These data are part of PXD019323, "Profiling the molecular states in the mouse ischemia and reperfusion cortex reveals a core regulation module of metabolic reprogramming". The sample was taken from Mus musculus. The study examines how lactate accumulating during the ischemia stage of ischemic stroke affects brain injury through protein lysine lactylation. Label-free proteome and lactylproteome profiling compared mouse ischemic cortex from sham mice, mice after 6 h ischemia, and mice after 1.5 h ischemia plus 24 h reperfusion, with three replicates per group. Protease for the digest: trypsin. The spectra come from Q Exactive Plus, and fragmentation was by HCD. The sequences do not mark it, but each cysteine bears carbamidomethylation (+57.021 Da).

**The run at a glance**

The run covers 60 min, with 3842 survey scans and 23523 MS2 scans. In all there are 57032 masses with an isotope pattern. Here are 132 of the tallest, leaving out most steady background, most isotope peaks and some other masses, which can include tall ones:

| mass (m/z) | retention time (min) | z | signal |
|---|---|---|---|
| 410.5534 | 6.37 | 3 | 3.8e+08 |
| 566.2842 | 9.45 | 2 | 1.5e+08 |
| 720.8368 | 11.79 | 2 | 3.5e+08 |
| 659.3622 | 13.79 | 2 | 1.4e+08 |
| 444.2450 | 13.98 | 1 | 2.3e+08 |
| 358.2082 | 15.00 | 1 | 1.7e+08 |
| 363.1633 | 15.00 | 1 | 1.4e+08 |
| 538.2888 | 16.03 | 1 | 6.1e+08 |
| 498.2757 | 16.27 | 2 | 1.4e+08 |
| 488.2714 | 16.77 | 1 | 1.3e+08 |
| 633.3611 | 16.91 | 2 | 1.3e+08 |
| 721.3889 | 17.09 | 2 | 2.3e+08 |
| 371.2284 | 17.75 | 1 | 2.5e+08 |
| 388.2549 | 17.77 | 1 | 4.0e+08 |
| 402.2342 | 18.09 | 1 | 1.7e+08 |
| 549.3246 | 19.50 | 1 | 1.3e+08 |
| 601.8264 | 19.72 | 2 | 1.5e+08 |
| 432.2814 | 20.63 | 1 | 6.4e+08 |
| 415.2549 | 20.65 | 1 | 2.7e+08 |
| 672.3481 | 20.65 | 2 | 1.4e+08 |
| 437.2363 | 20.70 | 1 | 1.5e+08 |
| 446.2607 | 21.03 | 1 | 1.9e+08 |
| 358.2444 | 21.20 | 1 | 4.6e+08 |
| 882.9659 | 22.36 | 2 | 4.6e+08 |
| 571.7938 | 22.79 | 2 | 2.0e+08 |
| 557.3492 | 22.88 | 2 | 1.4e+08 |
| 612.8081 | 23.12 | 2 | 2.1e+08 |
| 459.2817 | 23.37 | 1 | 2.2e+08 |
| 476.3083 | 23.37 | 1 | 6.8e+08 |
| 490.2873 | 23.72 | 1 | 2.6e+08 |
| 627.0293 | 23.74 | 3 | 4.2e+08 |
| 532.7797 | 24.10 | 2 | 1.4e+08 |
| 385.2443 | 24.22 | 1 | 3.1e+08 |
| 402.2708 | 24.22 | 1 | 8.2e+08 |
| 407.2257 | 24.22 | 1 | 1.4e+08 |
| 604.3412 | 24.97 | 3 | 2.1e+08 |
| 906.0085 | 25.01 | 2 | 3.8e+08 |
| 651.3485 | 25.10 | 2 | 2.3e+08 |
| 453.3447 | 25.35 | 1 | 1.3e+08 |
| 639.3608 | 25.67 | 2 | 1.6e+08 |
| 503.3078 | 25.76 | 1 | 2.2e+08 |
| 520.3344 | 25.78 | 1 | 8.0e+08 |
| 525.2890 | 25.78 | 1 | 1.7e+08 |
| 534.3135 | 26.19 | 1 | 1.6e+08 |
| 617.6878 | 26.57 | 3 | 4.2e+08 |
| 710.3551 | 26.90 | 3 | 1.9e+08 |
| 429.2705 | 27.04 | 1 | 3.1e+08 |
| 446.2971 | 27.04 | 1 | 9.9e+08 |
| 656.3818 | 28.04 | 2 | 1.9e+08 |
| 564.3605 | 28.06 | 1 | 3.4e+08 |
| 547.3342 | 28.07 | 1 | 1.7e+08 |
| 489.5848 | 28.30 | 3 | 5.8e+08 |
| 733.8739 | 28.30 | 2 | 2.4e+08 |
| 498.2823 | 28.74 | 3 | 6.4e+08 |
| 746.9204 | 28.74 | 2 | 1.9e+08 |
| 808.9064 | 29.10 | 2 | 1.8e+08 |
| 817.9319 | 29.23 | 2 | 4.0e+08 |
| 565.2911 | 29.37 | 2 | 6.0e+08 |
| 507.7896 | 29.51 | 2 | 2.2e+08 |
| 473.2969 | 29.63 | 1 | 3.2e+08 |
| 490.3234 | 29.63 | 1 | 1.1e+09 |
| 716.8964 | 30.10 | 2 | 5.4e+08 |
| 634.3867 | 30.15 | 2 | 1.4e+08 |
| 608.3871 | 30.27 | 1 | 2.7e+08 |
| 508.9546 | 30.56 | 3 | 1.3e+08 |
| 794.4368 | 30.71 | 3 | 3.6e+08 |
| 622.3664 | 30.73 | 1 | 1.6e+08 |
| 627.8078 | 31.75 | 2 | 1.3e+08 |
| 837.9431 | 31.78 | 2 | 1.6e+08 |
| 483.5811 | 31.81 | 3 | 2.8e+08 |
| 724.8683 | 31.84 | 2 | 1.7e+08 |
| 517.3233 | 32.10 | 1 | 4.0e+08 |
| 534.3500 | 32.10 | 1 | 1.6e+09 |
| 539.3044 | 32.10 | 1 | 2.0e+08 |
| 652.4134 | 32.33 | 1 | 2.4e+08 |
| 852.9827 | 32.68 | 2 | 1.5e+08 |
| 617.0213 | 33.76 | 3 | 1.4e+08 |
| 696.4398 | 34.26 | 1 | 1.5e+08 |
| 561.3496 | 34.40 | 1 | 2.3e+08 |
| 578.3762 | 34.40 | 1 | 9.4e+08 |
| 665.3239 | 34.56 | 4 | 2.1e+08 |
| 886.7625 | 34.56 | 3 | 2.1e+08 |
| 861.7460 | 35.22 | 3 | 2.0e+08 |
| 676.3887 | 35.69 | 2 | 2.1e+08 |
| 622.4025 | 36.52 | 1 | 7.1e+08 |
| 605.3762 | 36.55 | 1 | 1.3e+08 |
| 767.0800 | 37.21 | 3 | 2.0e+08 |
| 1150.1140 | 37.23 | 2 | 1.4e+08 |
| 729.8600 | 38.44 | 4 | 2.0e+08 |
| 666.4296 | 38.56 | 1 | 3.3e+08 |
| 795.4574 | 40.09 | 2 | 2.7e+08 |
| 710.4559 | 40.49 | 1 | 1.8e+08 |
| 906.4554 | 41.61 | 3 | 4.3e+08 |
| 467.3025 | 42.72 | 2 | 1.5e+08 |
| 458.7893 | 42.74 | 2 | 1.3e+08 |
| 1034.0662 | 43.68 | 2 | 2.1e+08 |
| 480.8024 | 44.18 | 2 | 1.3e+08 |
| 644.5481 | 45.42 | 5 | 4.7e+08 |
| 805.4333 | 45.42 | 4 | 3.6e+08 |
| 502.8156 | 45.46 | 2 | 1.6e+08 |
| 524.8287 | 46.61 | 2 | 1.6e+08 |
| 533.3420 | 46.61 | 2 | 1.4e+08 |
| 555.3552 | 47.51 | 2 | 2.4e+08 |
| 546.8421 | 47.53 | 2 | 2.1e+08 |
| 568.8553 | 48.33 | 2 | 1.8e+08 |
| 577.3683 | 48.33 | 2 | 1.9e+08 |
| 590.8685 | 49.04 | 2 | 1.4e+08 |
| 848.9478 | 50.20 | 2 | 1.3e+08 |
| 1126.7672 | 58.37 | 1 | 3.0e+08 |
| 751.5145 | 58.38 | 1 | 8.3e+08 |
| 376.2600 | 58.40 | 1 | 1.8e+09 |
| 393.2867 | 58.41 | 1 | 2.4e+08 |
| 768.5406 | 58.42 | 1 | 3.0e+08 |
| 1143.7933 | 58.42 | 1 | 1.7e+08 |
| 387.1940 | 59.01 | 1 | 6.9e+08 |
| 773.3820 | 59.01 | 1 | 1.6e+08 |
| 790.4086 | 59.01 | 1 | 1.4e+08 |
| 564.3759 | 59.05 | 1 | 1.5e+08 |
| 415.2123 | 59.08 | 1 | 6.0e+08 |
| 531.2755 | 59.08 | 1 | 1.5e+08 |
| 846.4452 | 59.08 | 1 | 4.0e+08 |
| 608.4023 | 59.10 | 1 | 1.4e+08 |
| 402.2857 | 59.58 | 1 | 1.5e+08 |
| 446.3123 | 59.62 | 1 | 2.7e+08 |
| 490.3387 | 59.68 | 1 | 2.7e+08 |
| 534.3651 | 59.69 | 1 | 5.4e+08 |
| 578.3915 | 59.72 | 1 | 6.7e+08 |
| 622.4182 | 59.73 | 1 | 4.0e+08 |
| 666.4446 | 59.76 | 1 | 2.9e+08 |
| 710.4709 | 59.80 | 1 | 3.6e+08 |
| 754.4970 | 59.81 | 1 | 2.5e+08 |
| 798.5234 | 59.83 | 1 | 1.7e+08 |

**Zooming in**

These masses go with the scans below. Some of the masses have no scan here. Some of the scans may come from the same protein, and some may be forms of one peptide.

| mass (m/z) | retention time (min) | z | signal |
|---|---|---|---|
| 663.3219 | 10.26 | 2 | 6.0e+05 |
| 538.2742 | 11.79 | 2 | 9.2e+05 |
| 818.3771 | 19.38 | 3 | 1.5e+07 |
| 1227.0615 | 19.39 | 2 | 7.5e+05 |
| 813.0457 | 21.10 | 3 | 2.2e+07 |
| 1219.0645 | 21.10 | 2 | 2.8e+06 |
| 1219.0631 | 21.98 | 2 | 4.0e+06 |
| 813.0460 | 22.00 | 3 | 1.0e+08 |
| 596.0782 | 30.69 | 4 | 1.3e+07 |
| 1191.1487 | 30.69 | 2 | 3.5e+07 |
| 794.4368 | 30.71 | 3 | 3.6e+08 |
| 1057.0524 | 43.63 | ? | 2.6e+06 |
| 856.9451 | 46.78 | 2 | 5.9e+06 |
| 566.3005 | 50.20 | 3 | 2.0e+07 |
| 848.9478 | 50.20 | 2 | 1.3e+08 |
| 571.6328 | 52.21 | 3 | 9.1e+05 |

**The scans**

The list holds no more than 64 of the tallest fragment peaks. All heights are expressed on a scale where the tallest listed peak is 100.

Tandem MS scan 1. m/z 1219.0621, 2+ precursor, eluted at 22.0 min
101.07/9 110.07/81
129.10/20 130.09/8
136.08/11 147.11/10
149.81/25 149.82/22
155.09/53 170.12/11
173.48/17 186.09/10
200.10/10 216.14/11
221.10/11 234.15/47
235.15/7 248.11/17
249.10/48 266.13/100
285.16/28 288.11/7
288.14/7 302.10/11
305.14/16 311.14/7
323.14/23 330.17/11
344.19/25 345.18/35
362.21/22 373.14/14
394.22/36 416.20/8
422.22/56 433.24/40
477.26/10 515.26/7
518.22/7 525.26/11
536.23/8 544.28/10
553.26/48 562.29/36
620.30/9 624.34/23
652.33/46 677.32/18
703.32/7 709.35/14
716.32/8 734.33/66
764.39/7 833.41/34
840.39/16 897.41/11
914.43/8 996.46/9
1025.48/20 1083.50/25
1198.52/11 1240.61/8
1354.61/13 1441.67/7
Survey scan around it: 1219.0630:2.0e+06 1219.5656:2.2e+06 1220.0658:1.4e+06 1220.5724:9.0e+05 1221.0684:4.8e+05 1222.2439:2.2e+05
Top hit: HQGVMVGM[+15.9949]GQK[+70.0419]DSYVGDEAQSK
Assignment confidence: 0.90
Fragment annotation: y1 (147.11), y2 (234.15), y3 (362.21), y4 (433.24), y5 (562.29), y6 (677.32), y7 (734.33), y8 (833.41), y9 (996.46), y10 (1083.50), y11 (1198.52), b2 (266.13), b3 (323.14), b4 (422.22), b5 (553.26), b6 (652.33), b7 (709.35), b11²⁺ (620.30), b12 (1354.61), b13 (1441.67), y1-H2O (129.10), y1-NH3 (130.09), y2-H2O (216.14), y3-H2O (344.19), y3-NH3 (345.18), y5-H2O (544.28), y7-H2O (716.32), b2-H2O (248.11), b2-NH3 (249.10), b3-H2O (305.14), b5-NH3 (536.23), a4 (394.22), a5 (525.26), internal QG (186.09), internal AQ (200.10), internal QGV (285.16), internal GVM (288.14), internal GDE (302.10), internal GDEA (373.14), internal QGVM (416.20), imm(Q) (101.07), imm(H) (110.07), imm(Y) (136.08)

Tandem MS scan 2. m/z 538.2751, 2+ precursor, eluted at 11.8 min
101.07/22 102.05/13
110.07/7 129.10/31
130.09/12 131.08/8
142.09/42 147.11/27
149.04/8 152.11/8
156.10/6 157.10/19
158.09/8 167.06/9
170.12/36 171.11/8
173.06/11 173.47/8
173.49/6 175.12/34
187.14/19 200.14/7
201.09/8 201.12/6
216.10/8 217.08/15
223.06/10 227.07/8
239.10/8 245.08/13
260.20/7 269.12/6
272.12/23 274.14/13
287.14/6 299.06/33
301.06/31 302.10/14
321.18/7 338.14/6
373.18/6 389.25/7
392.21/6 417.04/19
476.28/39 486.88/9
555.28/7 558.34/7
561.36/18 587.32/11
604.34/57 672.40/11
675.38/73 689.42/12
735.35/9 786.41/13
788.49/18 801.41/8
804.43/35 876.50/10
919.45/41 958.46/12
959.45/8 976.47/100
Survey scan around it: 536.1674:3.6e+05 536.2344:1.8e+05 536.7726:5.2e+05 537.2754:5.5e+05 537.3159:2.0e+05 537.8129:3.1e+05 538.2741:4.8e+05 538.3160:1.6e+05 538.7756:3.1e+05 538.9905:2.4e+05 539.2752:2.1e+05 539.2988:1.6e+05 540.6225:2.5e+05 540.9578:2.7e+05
Top hit: VGDEAQSK[+86.0368]R
Assignment confidence: 0.90
Fragment annotation: y1 (175.12), y2 (389.25), y3 (476.28), y4 (604.34), y5 (675.38), y6 (804.43), y7 (919.45), y8 (976.47), b2 (157.10), b3 (272.12), y1-NH3 (158.09), y4-NH3 (587.32), y6-H2O (786.41), y8-H2O (958.46), y8-NH3 (959.45), a2 (129.10), internal GD (173.06), internal EA (201.09), internal QS (216.10), internal DE-CO (217.08), internal DE-H2O (227.07), internal DE (245.08), internal AQS-H2O (269.12), internal AQS (287.14), internal GDE (302.10), imm(Q) (101.07), imm(E) (102.05)

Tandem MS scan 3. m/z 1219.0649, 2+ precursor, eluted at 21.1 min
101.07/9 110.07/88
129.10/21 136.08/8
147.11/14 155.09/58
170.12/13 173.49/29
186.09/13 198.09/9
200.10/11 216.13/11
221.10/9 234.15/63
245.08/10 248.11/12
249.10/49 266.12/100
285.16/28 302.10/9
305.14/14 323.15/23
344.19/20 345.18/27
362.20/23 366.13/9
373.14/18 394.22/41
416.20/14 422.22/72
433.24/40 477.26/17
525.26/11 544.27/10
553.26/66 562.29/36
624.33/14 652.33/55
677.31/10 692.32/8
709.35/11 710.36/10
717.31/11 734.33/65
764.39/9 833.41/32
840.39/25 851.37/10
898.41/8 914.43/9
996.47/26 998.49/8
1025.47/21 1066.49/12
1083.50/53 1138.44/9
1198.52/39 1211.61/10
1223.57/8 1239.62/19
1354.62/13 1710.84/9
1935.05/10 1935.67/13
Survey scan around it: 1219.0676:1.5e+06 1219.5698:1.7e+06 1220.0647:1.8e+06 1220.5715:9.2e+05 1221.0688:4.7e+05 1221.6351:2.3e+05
The same precursor as scan 1. Shared peaks include that scan's y4, y5, y6, y7, y8, y9, y10 and y11.
Top hit: HQGVMVGM[+15.9949]GQK[+70.0419]DSYVGDEAQSK
Assignment confidence: 0.90
Fragment annotation: y1 (147.11), y2 (234.15), y3 (362.20), y4 (433.24), y5 (562.29), y6 (677.31), y7 (734.33), y8 (833.41), y9 (996.47), y10 (1083.50), y11 (1198.52), b2 (266.12), b3 (323.15), b4 (422.22), b5 (553.26), b6 (652.33), b7 (709.35), b11 (1239.62), b12 (1354.62), y1-H2O (129.10), y2-H2O (216.13), y3-H2O (344.19), y3-NH3 (345.18), y5-H2O (544.27), y7-NH3 (717.31), y10-NH3 (1066.49), b2-H2O (248.11), b2-NH3 (249.10), b3-H2O (305.14), b7-NH3 (692.32), a4 (394.22), a5 (525.26), a6 (624.33), a11 (1211.61), internal QG (186.09), internal AQ (200.10), internal DE (245.08), internal QGV (285.16), internal GDE (302.10), internal DSY (366.13), internal GDEA (373.14), internal QGVM (416.20), imm(Q) (101.07), imm(H) (110.07), imm(Y) (136.08)

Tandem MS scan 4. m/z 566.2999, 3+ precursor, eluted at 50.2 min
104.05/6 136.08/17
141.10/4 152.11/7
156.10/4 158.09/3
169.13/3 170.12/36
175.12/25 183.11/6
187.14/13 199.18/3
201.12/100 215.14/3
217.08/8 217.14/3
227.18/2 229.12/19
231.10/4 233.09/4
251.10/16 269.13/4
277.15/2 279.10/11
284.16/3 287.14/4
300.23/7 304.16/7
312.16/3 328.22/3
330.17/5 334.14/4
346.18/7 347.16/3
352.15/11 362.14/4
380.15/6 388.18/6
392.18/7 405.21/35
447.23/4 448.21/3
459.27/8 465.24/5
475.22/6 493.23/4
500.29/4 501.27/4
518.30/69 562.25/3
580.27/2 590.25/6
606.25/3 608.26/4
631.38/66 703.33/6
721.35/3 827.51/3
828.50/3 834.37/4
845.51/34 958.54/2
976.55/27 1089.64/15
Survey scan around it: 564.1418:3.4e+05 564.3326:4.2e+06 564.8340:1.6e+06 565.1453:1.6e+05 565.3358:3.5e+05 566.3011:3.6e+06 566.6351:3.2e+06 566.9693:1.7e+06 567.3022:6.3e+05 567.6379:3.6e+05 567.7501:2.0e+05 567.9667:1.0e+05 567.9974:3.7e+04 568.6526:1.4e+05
Top hit: DLTDYLMK[+86.0368]ILTER
Assignment confidence: 0.90
Fragment annotation: y1 (175.12), y2 (304.16), y3 (405.21), y4 (518.30), y5 (631.38), y6 (845.51), y7 (976.55), y8 (1089.64), b2 (229.12), b3 (330.17), b5 (608.26), b6 (721.35), y1-NH3 (158.09), y2-NH3 (287.14), y3-NH3 (388.18), y4-H2O (500.29), y4-NH3 (501.27), y6-H2O (827.51), y7-H2O (958.54), b3-H2O (312.16), b5-H2O (590.25), b6-H2O (703.33), b7-H2O (834.37), a2 (201.12), a5 (580.27), internal LT-CO (187.14), internal IL-CO (199.18), internal LT (215.14), internal TD (217.08), internal IL (227.18), internal TE (231.10), internal DY-CO (251.10), internal YL (277.15), internal DY (279.10), internal K[+86.0368]I-CO (300.23), internal K[+86.0368]I (328.22), internal MK[+86.0368] (346.18), internal TDY-H2O (362.14), internal TDY (380.15), internal DYL (392.18), internal LMK[+86.0368] (459.27), internal LTDY (493.23), imm(M) (104.05), imm(Y) (136.08)

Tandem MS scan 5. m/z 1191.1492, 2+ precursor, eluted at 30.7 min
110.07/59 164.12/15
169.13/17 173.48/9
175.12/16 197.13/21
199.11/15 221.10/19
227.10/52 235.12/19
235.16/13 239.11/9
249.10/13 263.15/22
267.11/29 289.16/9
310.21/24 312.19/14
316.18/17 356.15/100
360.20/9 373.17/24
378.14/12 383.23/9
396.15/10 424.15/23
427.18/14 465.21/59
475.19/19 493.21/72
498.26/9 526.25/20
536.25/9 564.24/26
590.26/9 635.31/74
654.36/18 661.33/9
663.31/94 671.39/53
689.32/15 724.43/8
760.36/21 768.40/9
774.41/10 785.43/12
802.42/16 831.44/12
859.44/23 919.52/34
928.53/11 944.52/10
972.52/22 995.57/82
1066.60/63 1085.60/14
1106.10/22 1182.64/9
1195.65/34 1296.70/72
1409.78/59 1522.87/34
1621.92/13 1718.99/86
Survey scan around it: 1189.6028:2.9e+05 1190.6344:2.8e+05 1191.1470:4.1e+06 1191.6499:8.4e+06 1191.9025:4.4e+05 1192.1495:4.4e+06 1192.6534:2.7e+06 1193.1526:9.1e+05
Top hit: VAPEEHPVLLTEAPLNPK[+86.0368]ANR
Assignment confidence: 0.90
Fragment annotation: y1 (175.12), y2 (289.16), y3 (360.20), y5 (671.39), y6 (785.43), y8 (995.57), y9 (1066.60), y10 (1195.65), y11 (1296.70), y12 (1409.78), y13 (1522.87), y14 (1621.92), y15 (1718.99), y16²⁺ (928.53), y19²⁺ (1106.10), b5 (526.25), b6 (663.31), b7 (760.36), b8 (859.44), b9 (972.52), b10 (1085.60), y5-NH3 (654.36), y6-NH3 (768.40), y16-H2O²⁺ (919.52), a5 (498.26), a6 (635.31), a8 (831.44), a9 (944.52), precursor-NH3²⁺ (1182.64), internal PV-CO (169.13), internal PV (197.13), internal PE-CO (199.11), internal PE (227.10), internal HP (235.12), internal EH-CO (239.11), internal EH-H2O (249.10), internal EH (267.11), internal PVL (310.21), internal PK[+86.0368] (312.19), internal PEE (356.15), internal EEH-H2O (378.14), internal PK[+86.0368]A (383.23), internal EEH (396.15), internal APEE (427.18), internal PEEH (493.21), internal PEEHP (590.26), imm(H) (110.07)

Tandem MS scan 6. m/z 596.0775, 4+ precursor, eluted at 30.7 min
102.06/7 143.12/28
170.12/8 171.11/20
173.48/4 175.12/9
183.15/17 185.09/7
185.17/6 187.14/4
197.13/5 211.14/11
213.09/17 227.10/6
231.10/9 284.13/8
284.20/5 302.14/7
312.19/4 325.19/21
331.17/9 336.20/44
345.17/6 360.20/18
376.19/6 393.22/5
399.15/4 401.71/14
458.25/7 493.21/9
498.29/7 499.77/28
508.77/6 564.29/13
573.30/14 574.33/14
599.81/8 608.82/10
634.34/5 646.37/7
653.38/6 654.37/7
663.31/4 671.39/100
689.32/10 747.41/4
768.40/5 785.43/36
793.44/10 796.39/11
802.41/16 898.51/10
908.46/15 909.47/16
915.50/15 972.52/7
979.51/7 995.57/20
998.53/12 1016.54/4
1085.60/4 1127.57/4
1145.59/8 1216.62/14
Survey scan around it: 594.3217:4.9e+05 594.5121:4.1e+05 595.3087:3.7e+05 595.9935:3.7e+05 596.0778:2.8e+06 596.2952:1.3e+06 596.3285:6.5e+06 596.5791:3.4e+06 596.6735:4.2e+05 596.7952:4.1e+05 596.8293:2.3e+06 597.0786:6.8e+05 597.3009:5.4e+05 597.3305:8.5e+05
The same neutral mass as scan 5, in a different charge state and at about the same time. Recurring here: that scan's b6, b9, b10, y1, y3, y5, y6 and y8.
Top hit: VAPEEHPVLLTEAPLNPK[+86.0368]ANR
Assignment confidence: 0.90
Fragment annotation: y1 (175.12), y3 (360.20), y4 (574.33), y5 (671.39), y5²⁺ (336.20), y6 (785.43), y6²⁺ (393.22), y7 (898.51), y8 (995.57), y8²⁺ (498.29), b2 (171.11), b6 (663.31), b9 (972.52), b10 (1085.60), y6-NH3 (768.40), a2 (143.12), internal PL-CO (183.15), internal PV (197.13), internal PL (211.14), internal TE-H2O (213.09), internal PE (227.10), internal TE (231.10), internal TEA-H2O (284.13), internal PK[+86.0368]-CO (284.20), internal TEA (302.14), internal PK[+86.0368] (312.19), internal PLN (325.19), internal PEEH (493.21), internal PEEHPV (689.32), imm(E) (102.06)

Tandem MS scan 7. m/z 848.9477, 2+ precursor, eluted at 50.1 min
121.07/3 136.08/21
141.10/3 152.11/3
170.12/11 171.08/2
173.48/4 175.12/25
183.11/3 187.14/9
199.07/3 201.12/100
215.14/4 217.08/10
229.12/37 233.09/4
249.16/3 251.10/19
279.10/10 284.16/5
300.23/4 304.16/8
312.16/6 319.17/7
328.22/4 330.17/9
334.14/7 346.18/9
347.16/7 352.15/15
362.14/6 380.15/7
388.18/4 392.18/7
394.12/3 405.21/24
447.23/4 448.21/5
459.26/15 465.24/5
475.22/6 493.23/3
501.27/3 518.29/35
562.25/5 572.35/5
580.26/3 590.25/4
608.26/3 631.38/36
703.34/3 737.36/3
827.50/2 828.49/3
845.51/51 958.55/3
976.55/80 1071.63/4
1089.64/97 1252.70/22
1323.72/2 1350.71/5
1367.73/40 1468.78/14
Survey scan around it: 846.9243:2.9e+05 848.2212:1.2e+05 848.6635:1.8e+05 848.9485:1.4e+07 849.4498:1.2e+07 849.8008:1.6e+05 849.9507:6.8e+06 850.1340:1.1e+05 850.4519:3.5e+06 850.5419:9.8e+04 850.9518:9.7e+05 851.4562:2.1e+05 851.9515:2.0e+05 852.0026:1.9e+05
Same neutral mass as scan 4, in a different charge state and at about the same time. The peaks in common include that scan's y1, y2, y3, y4, y5, y6, y7 and y8.
Top hit: DLTDYLMK[+86.0368]ILTER
Assignment confidence: 0.90
Fragment annotation: y1 (175.12), y2 (304.16), y3 (405.21), y4 (518.29), y5 (631.38), y6 (845.51), y7 (976.55), y8 (1089.64), y9 (1252.70), y10 (1367.73), y11 (1468.78), b2 (229.12), b3 (330.17), b5 (608.26), y3-NH3 (388.18), y4-NH3 (501.27), y6-H2O (827.50), y8-H2O (1071.63), b3-H2O (312.16), b5-H2O (590.25), b6-H2O (703.34), a2 (201.12), a5 (580.26), internal LT-CO (187.14), internal TD-H2O (199.07), internal LT (215.14), internal TD (217.08), internal DY-CO (251.10), internal DY (279.10), internal K[+86.0368]I-CO (300.23), internal K[+86.0368]I (328.22), internal MK[+86.0368] (346.18), internal TDY-H2O (362.14), internal TDY (380.15), internal DYL (392.18), internal LMK[+86.0368] (459.26), internal LTDY (493.23), internal LMK[+86.0368]I (572.35), imm(Y) (136.08)

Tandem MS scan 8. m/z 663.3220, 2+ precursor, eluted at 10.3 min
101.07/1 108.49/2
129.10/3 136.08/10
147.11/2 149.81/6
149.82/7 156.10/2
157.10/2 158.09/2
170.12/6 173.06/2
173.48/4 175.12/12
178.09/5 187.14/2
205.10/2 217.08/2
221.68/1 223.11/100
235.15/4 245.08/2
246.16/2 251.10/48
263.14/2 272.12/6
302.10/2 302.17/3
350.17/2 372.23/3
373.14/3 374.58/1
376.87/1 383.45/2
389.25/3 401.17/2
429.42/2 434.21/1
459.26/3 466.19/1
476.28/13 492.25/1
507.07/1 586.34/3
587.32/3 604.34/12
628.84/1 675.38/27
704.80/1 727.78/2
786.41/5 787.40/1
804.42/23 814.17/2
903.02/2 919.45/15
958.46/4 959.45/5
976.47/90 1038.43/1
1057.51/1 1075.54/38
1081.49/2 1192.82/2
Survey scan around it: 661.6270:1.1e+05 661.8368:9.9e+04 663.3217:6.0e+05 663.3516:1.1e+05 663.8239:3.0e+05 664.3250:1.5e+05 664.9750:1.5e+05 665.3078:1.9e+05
Relative to scan 2, this peptide measures about 250.09 Da heavier. The peaks in common include scan 2's y1, y2, y3, y4, y5, y6, y7 and y8.
Top hit: SYVGDEAQSK[+86.0368]R
Assignment confidence: 0.90
Fragment annotation: y1 (175.12), y2 (389.25), y3 (476.28), y4 (604.34), y5 (675.38), y6 (804.42), y7 (919.45), y8 (976.47), y9 (1075.54), b2 (251.10), b3 (350.17), y1-NH3 (158.09), y2-NH3 (372.23), y3-NH3 (459.26), y4-H2O (586.34), y4-NH3 (587.32), y6-H2O (786.41), y6-NH3 (787.40), y8-H2O (958.46), y8-NH3 (959.45), a2 (223.11), internal VG-CO (129.10), internal VG (157.10), internal GD (173.06), internal DE-CO (217.08), internal DE (245.08), internal VGD (272.12), internal GDE (302.10), internal SK[+86.0368] (302.17), internal GDEA (373.14), internal VGDE (401.17), imm(Q) (101.07), imm(Y) (136.08)

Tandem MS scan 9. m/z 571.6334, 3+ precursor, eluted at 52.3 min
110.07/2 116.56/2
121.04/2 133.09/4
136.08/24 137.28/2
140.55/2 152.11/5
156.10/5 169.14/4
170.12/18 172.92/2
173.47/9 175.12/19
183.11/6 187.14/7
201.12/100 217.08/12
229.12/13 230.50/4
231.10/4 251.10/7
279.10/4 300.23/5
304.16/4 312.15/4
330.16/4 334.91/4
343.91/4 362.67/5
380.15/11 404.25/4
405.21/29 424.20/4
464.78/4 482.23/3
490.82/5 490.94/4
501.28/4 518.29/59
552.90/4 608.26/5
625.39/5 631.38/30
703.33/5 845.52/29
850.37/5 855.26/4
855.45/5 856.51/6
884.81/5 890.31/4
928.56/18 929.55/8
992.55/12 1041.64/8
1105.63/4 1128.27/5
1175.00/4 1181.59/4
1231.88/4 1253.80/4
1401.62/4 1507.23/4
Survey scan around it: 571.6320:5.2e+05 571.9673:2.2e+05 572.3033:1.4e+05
Relative to scan 7, the neutral mass is about 16.00 Da heavier. Recurring here: scan 7's b3, b5, y1, y2, y3, y4, y5 and y6. Moved by the same mass: that scan's y7 to 992.55, y8 to 1105.63.
Top hit: DLTDYLM[+15.9949]K[+86.0368]ILTER
Assignment confidence: 0.90
Fragment annotation: y1 (175.12), y2 (304.16), y3 (405.21), y4 (518.29), y5 (631.38), y6 (845.52), y7 (992.55), y8 (1105.63), b2 (229.12), b3 (330.16), b5 (608.26), y8-CH4SO (1041.64), b6-H2O (703.33), b7-H2O (850.37), a2 (201.12), internal TD (217.08), internal TE (231.10), internal DY-CO (251.10), internal DY (279.10), internal TDY (380.15), imm(Y) (136.08)

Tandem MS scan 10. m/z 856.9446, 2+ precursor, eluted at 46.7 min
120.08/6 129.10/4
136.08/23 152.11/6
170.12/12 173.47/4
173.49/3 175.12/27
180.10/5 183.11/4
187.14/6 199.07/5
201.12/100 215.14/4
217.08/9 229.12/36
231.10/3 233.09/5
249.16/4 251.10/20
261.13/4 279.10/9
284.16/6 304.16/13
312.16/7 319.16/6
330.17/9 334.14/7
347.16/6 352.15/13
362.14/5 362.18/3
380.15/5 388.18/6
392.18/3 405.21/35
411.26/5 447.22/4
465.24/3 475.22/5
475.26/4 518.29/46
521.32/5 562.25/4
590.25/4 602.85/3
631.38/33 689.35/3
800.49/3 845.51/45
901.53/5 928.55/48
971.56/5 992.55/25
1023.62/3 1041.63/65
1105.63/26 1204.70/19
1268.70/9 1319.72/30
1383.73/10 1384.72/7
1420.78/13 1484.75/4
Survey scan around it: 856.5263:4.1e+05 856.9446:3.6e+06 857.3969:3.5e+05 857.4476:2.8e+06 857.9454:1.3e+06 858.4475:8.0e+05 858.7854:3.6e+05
The same neutral mass as scan 9, at another charge, but 6 min earlier. The peaks in common include scan 9's y1, y2, y3, y4, y5, y6, y7 and y8.
Top hit: DLTDYLM[+15.9949]K[+86.0368]ILTER
Assignment confidence: 0.90
Fragment annotation: y1 (175.12), y2 (304.16), y3 (405.21), y4 (518.29), y5 (631.38), y6 (845.51), y7 (992.55), y8 (1105.63), y9 (1268.70), y10 (1383.73), y11 (1484.75), b2 (229.12), b3 (330.17), y3-NH3 (388.18), y7-CH4SO (928.55), y8-CH4SO (1041.63), y9-CH4SO (1204.70), y10-CH4SO (1319.72), y11-CH4SO (1420.78), b3-H2O (312.16), b5-H2O (590.25), a2 (201.12), internal LT-CO (187.14), internal TD-H2O (199.07), internal LT (215.14), internal TD (217.08), internal TE (231.10), internal DY-CO (251.10), internal LM[+15.9949] (261.13), internal DY (279.10), internal TDY-H2O (362.14), internal M[+15.9949]K[+86.0368] (362.18), internal TDY (380.15), internal DYL (392.18), internal LM[+15.9949]K[+86.0368] (475.26), imm(Y) (136.08)

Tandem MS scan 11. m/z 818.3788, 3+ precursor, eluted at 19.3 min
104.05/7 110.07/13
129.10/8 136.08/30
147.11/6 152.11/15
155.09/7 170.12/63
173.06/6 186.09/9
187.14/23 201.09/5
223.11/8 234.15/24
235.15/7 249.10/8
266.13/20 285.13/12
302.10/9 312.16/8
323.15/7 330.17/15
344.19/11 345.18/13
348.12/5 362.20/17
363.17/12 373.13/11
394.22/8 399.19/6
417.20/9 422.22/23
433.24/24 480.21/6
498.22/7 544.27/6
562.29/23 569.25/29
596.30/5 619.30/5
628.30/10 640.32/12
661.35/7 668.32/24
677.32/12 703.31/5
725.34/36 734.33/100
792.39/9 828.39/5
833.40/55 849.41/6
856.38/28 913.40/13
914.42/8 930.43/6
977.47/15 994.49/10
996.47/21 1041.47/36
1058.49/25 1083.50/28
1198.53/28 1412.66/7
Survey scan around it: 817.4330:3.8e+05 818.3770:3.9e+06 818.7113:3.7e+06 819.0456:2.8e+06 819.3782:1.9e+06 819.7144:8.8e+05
Relative to scan 3, the neutral mass is about 16.00 Da heavier. The peaks in common include scan 3's y4, y5, y6, y7, y8, y9, y10 and y11. Shifted by that mass: that scan's b5 to 569.25, b6 to 668.32, b7 to 725.34.
Top hit: HQGVM[+15.9949]VGMGQK[+86.0368]DSYVGDEAQSK
Assignment confidence: 0.90
Fragment annotation: y1 (147.11), y2 (234.15), y3 (362.20), y4 (433.24), y5 (562.29), y6 (677.32), y7 (734.33), y8 (833.40), y8²⁺ (417.20), y9 (996.47), y10 (1083.50), y11 (1198.53), y12 (1412.66), b2 (266.13), b3 (323.15), b4 (422.22), b5 (569.25), b5²⁺ (285.13), b6 (668.32), b7 (725.34), b7²⁺ (363.17), b8 (856.38), b9 (913.40), b10 (1041.47), b11²⁺ (628.30), y1-H2O (129.10), y3-H2O (344.19), y3-NH3 (345.18), y5-H2O (544.27), b2-NH3 (249.10), b7-CH4SO (661.35), b8-CH4SO (792.39), b9-CH4SO (849.41), b10-CH4SO (977.47), b11-H2O²⁺ (619.30), a4 (394.22), a6 (640.32), a8 (828.39), internal GD (173.06), internal QG (186.09), internal EA (201.09), internal GDE (302.10), internal K[+86.0368]D (330.17), imm(M) (104.05), imm(H) (110.07), imm(Y) (136.08)

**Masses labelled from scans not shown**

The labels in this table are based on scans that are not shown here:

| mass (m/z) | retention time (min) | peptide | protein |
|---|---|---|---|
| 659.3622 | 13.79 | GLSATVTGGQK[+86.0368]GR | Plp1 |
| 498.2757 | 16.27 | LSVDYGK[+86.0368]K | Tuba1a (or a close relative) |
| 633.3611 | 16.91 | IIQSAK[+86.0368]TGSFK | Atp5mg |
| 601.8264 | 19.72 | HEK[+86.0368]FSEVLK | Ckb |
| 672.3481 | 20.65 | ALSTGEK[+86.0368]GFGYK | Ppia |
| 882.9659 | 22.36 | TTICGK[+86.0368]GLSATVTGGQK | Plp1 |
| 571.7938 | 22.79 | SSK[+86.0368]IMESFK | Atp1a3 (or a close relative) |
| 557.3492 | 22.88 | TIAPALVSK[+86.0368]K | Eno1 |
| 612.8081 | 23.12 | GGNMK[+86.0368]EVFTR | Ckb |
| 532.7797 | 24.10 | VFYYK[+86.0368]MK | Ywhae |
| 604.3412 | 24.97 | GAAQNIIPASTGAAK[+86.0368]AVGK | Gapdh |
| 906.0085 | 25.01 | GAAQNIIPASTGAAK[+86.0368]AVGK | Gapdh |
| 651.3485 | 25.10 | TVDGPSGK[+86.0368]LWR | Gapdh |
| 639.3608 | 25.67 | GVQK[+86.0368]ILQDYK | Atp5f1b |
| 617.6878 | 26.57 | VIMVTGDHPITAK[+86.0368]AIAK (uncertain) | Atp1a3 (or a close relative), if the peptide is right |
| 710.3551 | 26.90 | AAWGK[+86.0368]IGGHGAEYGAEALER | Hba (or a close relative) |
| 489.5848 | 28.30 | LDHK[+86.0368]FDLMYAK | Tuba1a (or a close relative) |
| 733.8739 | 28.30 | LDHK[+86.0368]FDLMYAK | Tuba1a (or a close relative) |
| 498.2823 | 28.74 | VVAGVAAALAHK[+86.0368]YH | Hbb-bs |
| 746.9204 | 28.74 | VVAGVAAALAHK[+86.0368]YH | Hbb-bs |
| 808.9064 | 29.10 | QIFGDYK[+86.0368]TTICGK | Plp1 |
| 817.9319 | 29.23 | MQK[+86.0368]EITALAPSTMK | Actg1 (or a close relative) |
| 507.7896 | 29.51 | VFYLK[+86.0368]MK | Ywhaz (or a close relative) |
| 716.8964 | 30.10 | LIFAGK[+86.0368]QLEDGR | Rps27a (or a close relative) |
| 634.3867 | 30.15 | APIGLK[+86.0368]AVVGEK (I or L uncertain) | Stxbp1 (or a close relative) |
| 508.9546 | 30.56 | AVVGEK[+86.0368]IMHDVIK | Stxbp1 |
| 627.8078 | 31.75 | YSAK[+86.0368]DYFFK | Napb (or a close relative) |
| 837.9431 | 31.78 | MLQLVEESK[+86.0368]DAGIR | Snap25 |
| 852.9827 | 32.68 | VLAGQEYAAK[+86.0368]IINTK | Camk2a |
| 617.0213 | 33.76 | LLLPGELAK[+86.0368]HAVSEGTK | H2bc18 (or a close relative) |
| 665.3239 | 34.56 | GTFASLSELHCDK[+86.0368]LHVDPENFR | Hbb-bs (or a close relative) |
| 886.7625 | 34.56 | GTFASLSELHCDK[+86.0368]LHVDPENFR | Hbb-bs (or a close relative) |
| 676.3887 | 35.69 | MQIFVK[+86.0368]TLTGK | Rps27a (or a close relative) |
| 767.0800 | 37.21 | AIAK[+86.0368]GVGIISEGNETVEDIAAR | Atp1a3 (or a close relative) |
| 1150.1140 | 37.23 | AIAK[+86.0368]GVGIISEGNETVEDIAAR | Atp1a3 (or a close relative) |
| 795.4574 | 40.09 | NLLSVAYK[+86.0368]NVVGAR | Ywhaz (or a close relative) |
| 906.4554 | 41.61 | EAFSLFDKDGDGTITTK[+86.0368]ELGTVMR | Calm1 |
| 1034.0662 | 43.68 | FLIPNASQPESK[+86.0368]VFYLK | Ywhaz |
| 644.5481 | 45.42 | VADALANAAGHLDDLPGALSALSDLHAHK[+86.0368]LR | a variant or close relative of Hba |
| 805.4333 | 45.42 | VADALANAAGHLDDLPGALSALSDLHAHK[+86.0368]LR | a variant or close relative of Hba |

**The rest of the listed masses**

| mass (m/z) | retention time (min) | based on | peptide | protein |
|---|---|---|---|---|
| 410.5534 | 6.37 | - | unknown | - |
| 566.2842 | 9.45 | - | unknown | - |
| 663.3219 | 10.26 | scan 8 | SYVGDEAQSK[+86.0368]R | Actg1 (or a close relative) |
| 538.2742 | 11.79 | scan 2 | VGDEAQSK[+86.0368]R | Actg1 (or a close relative) |
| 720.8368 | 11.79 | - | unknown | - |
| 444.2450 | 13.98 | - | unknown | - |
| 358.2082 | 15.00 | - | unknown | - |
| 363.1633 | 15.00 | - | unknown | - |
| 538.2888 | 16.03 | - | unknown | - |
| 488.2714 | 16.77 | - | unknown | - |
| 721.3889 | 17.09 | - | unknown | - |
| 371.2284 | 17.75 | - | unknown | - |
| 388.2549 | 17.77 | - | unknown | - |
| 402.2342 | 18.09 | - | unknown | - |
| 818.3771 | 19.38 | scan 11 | HQGVM[+15.9949]VGMGQK[+86.0368]DSYVGDEAQSK | Actg1 (or a close relative) |
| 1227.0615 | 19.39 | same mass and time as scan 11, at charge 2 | HQGVM[+15.9949]VGMGQK[+86.0368]DSYVGDEAQSK | Actg1 (or a close relative) |
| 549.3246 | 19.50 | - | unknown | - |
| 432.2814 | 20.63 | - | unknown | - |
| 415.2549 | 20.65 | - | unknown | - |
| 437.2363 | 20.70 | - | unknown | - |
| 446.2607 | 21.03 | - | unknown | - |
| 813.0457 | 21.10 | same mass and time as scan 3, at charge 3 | HQGVMVGM[+15.9949]GQK[+70.0419]DSYVGDEAQSK | Actg1 (or a close relative) |
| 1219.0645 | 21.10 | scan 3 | HQGVMVGM[+15.9949]GQK[+70.0419]DSYVGDEAQSK | Actg1 (or a close relative) |
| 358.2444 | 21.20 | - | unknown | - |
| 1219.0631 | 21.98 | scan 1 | HQGVMVGM[+15.9949]GQK[+70.0419]DSYVGDEAQSK | Actg1 (or a close relative) |
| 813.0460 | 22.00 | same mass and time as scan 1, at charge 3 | HQGVMVGM[+15.9949]GQK[+70.0419]DSYVGDEAQSK | Actg1 (or a close relative) |
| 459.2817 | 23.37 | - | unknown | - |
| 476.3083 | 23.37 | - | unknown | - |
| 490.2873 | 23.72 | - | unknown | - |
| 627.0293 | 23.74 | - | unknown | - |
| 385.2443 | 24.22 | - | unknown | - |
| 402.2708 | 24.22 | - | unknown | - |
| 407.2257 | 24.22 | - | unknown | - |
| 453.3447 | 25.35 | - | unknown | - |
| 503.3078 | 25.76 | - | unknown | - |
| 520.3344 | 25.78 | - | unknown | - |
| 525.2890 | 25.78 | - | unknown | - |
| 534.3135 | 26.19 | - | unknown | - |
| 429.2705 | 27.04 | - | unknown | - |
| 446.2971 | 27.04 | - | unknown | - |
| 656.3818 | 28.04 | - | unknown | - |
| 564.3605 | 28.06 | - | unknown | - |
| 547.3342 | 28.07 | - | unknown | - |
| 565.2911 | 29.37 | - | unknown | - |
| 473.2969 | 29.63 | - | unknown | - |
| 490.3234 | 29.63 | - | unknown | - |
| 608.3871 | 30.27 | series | likely a PEG-type polymer or detergent, in a series 44.026 Da apart in neutral mass | - |
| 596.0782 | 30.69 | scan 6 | VAPEEHPVLLTEAPLNPK[+86.0368]ANR | Actg1 (or a close relative) |
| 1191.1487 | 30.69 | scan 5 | VAPEEHPVLLTEAPLNPK[+86.0368]ANR | Actg1 (or a close relative) |
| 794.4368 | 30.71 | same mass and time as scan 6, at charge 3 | VAPEEHPVLLTEAPLNPK[+86.0368]ANR | Actg1 (or a close relative) |
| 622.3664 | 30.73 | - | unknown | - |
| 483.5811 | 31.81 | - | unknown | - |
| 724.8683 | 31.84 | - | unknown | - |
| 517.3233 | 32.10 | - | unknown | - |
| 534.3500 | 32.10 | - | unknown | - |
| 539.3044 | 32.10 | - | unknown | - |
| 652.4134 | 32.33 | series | likely a PEG-type polymer or detergent, in a series 44.026 Da apart in neutral mass | - |
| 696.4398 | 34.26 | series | likely a PEG-type polymer or detergent, in a series 44.026 Da apart in neutral mass | - |
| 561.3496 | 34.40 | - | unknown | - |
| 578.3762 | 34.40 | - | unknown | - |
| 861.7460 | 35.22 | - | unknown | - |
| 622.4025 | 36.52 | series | likely a PEG-type polymer or detergent, in a series 44.026 Da apart in neutral mass | - |
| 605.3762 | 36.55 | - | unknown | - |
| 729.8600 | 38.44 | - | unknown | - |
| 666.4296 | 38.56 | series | likely a PEG-type polymer or detergent, in a series 44.026 Da apart in neutral mass | - |
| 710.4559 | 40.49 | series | likely a PEG-type polymer or detergent, in a series 44.026 Da apart in neutral mass | - |
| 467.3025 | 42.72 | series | likely a PEG-type polymer or detergent, in a series 44.026 Da apart in neutral mass | - |
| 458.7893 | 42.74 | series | likely a PEG-type polymer or detergent, in a series 44.026 Da apart in neutral mass | - |
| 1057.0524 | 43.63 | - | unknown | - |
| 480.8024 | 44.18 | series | likely a PEG-type polymer or detergent, in a series 44.026 Da apart in neutral mass | - |
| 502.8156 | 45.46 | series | likely a PEG-type polymer or detergent, in a series 44.026 Da apart in neutral mass | - |
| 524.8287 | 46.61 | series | likely a PEG-type polymer or detergent, in a series 44.026 Da apart in neutral mass | - |
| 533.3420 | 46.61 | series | likely a PEG-type polymer or detergent, in a series 44.026 Da apart in neutral mass | - |
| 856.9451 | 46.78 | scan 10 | DLTDYLM[+15.9949]K[+86.0368]ILTER | Actg1 (or a close relative) |
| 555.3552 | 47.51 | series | likely a PEG-type polymer or detergent, in a series 44.026 Da apart in neutral mass | - |
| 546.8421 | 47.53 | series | likely a PEG-type polymer or detergent, in a series 44.026 Da apart in neutral mass | - |
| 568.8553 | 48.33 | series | likely a PEG-type polymer or detergent, in a series 44.026 Da apart in neutral mass | - |
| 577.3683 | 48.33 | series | likely a PEG-type polymer or detergent, in a series 44.026 Da apart in neutral mass | - |
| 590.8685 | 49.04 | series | likely a PEG-type polymer or detergent, in a series 44.026 Da apart in neutral mass | - |
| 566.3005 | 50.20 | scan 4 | DLTDYLMK[+86.0368]ILTER | Actg1 (or a close relative) |
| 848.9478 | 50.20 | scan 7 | DLTDYLMK[+86.0368]ILTER | Actg1 (or a close relative) |
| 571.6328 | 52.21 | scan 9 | DLTDYLM[+15.9949]K[+86.0368]ILTER | Actg1 (or a close relative) |
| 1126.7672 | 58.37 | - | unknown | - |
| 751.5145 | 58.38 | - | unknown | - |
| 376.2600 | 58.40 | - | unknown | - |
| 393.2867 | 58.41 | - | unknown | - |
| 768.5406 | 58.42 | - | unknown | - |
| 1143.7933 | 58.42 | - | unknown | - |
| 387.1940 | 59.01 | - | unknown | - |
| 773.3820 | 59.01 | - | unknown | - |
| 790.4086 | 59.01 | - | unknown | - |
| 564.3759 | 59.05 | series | likely a PEG-type polymer or detergent, in a series 44.026 Da apart in neutral mass | - |
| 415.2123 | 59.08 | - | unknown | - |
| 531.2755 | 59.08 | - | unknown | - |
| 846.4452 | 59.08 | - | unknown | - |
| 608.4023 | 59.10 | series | likely a PEG-type polymer or detergent, in a series 44.026 Da apart in neutral mass | - |
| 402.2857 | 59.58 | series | likely a PEG-type polymer or detergent, in a series 44.026 Da apart in neutral mass | - |
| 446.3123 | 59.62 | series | likely a PEG-type polymer or detergent, in a series 44.026 Da apart in neutral mass | - |
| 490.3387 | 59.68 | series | likely a PEG-type polymer or detergent, in a series 44.026 Da apart in neutral mass | - |
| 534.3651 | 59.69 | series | likely a PEG-type polymer or detergent, in a series 44.026 Da apart in neutral mass | - |
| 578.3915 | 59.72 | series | likely a PEG-type polymer or detergent, in a series 44.026 Da apart in neutral mass | - |
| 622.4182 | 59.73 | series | likely a PEG-type polymer or detergent, in a series 44.026 Da apart in neutral mass | - |
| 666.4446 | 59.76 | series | likely a PEG-type polymer or detergent, in a series 44.026 Da apart in neutral mass | - |
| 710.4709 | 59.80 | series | likely a PEG-type polymer or detergent, in a series 44.026 Da apart in neutral mass | - |
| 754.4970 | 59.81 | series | likely a PEG-type polymer or detergent, in a series 44.026 Da apart in neutral mass | - |
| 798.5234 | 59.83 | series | likely a PEG-type polymer or detergent, in a series 44.026 Da apart in neutral mass | - |

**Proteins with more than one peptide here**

- Scans 1, 2, 3, 4, 5, 6, 7, 8, 9, 10 and 11: 5 peptides of Actin, cytoplasmic 2 (Actg1, P63260). These scans cover residues 40-62, 96-116 and 184-196 of its 375 residues. Each could also come from a close relative.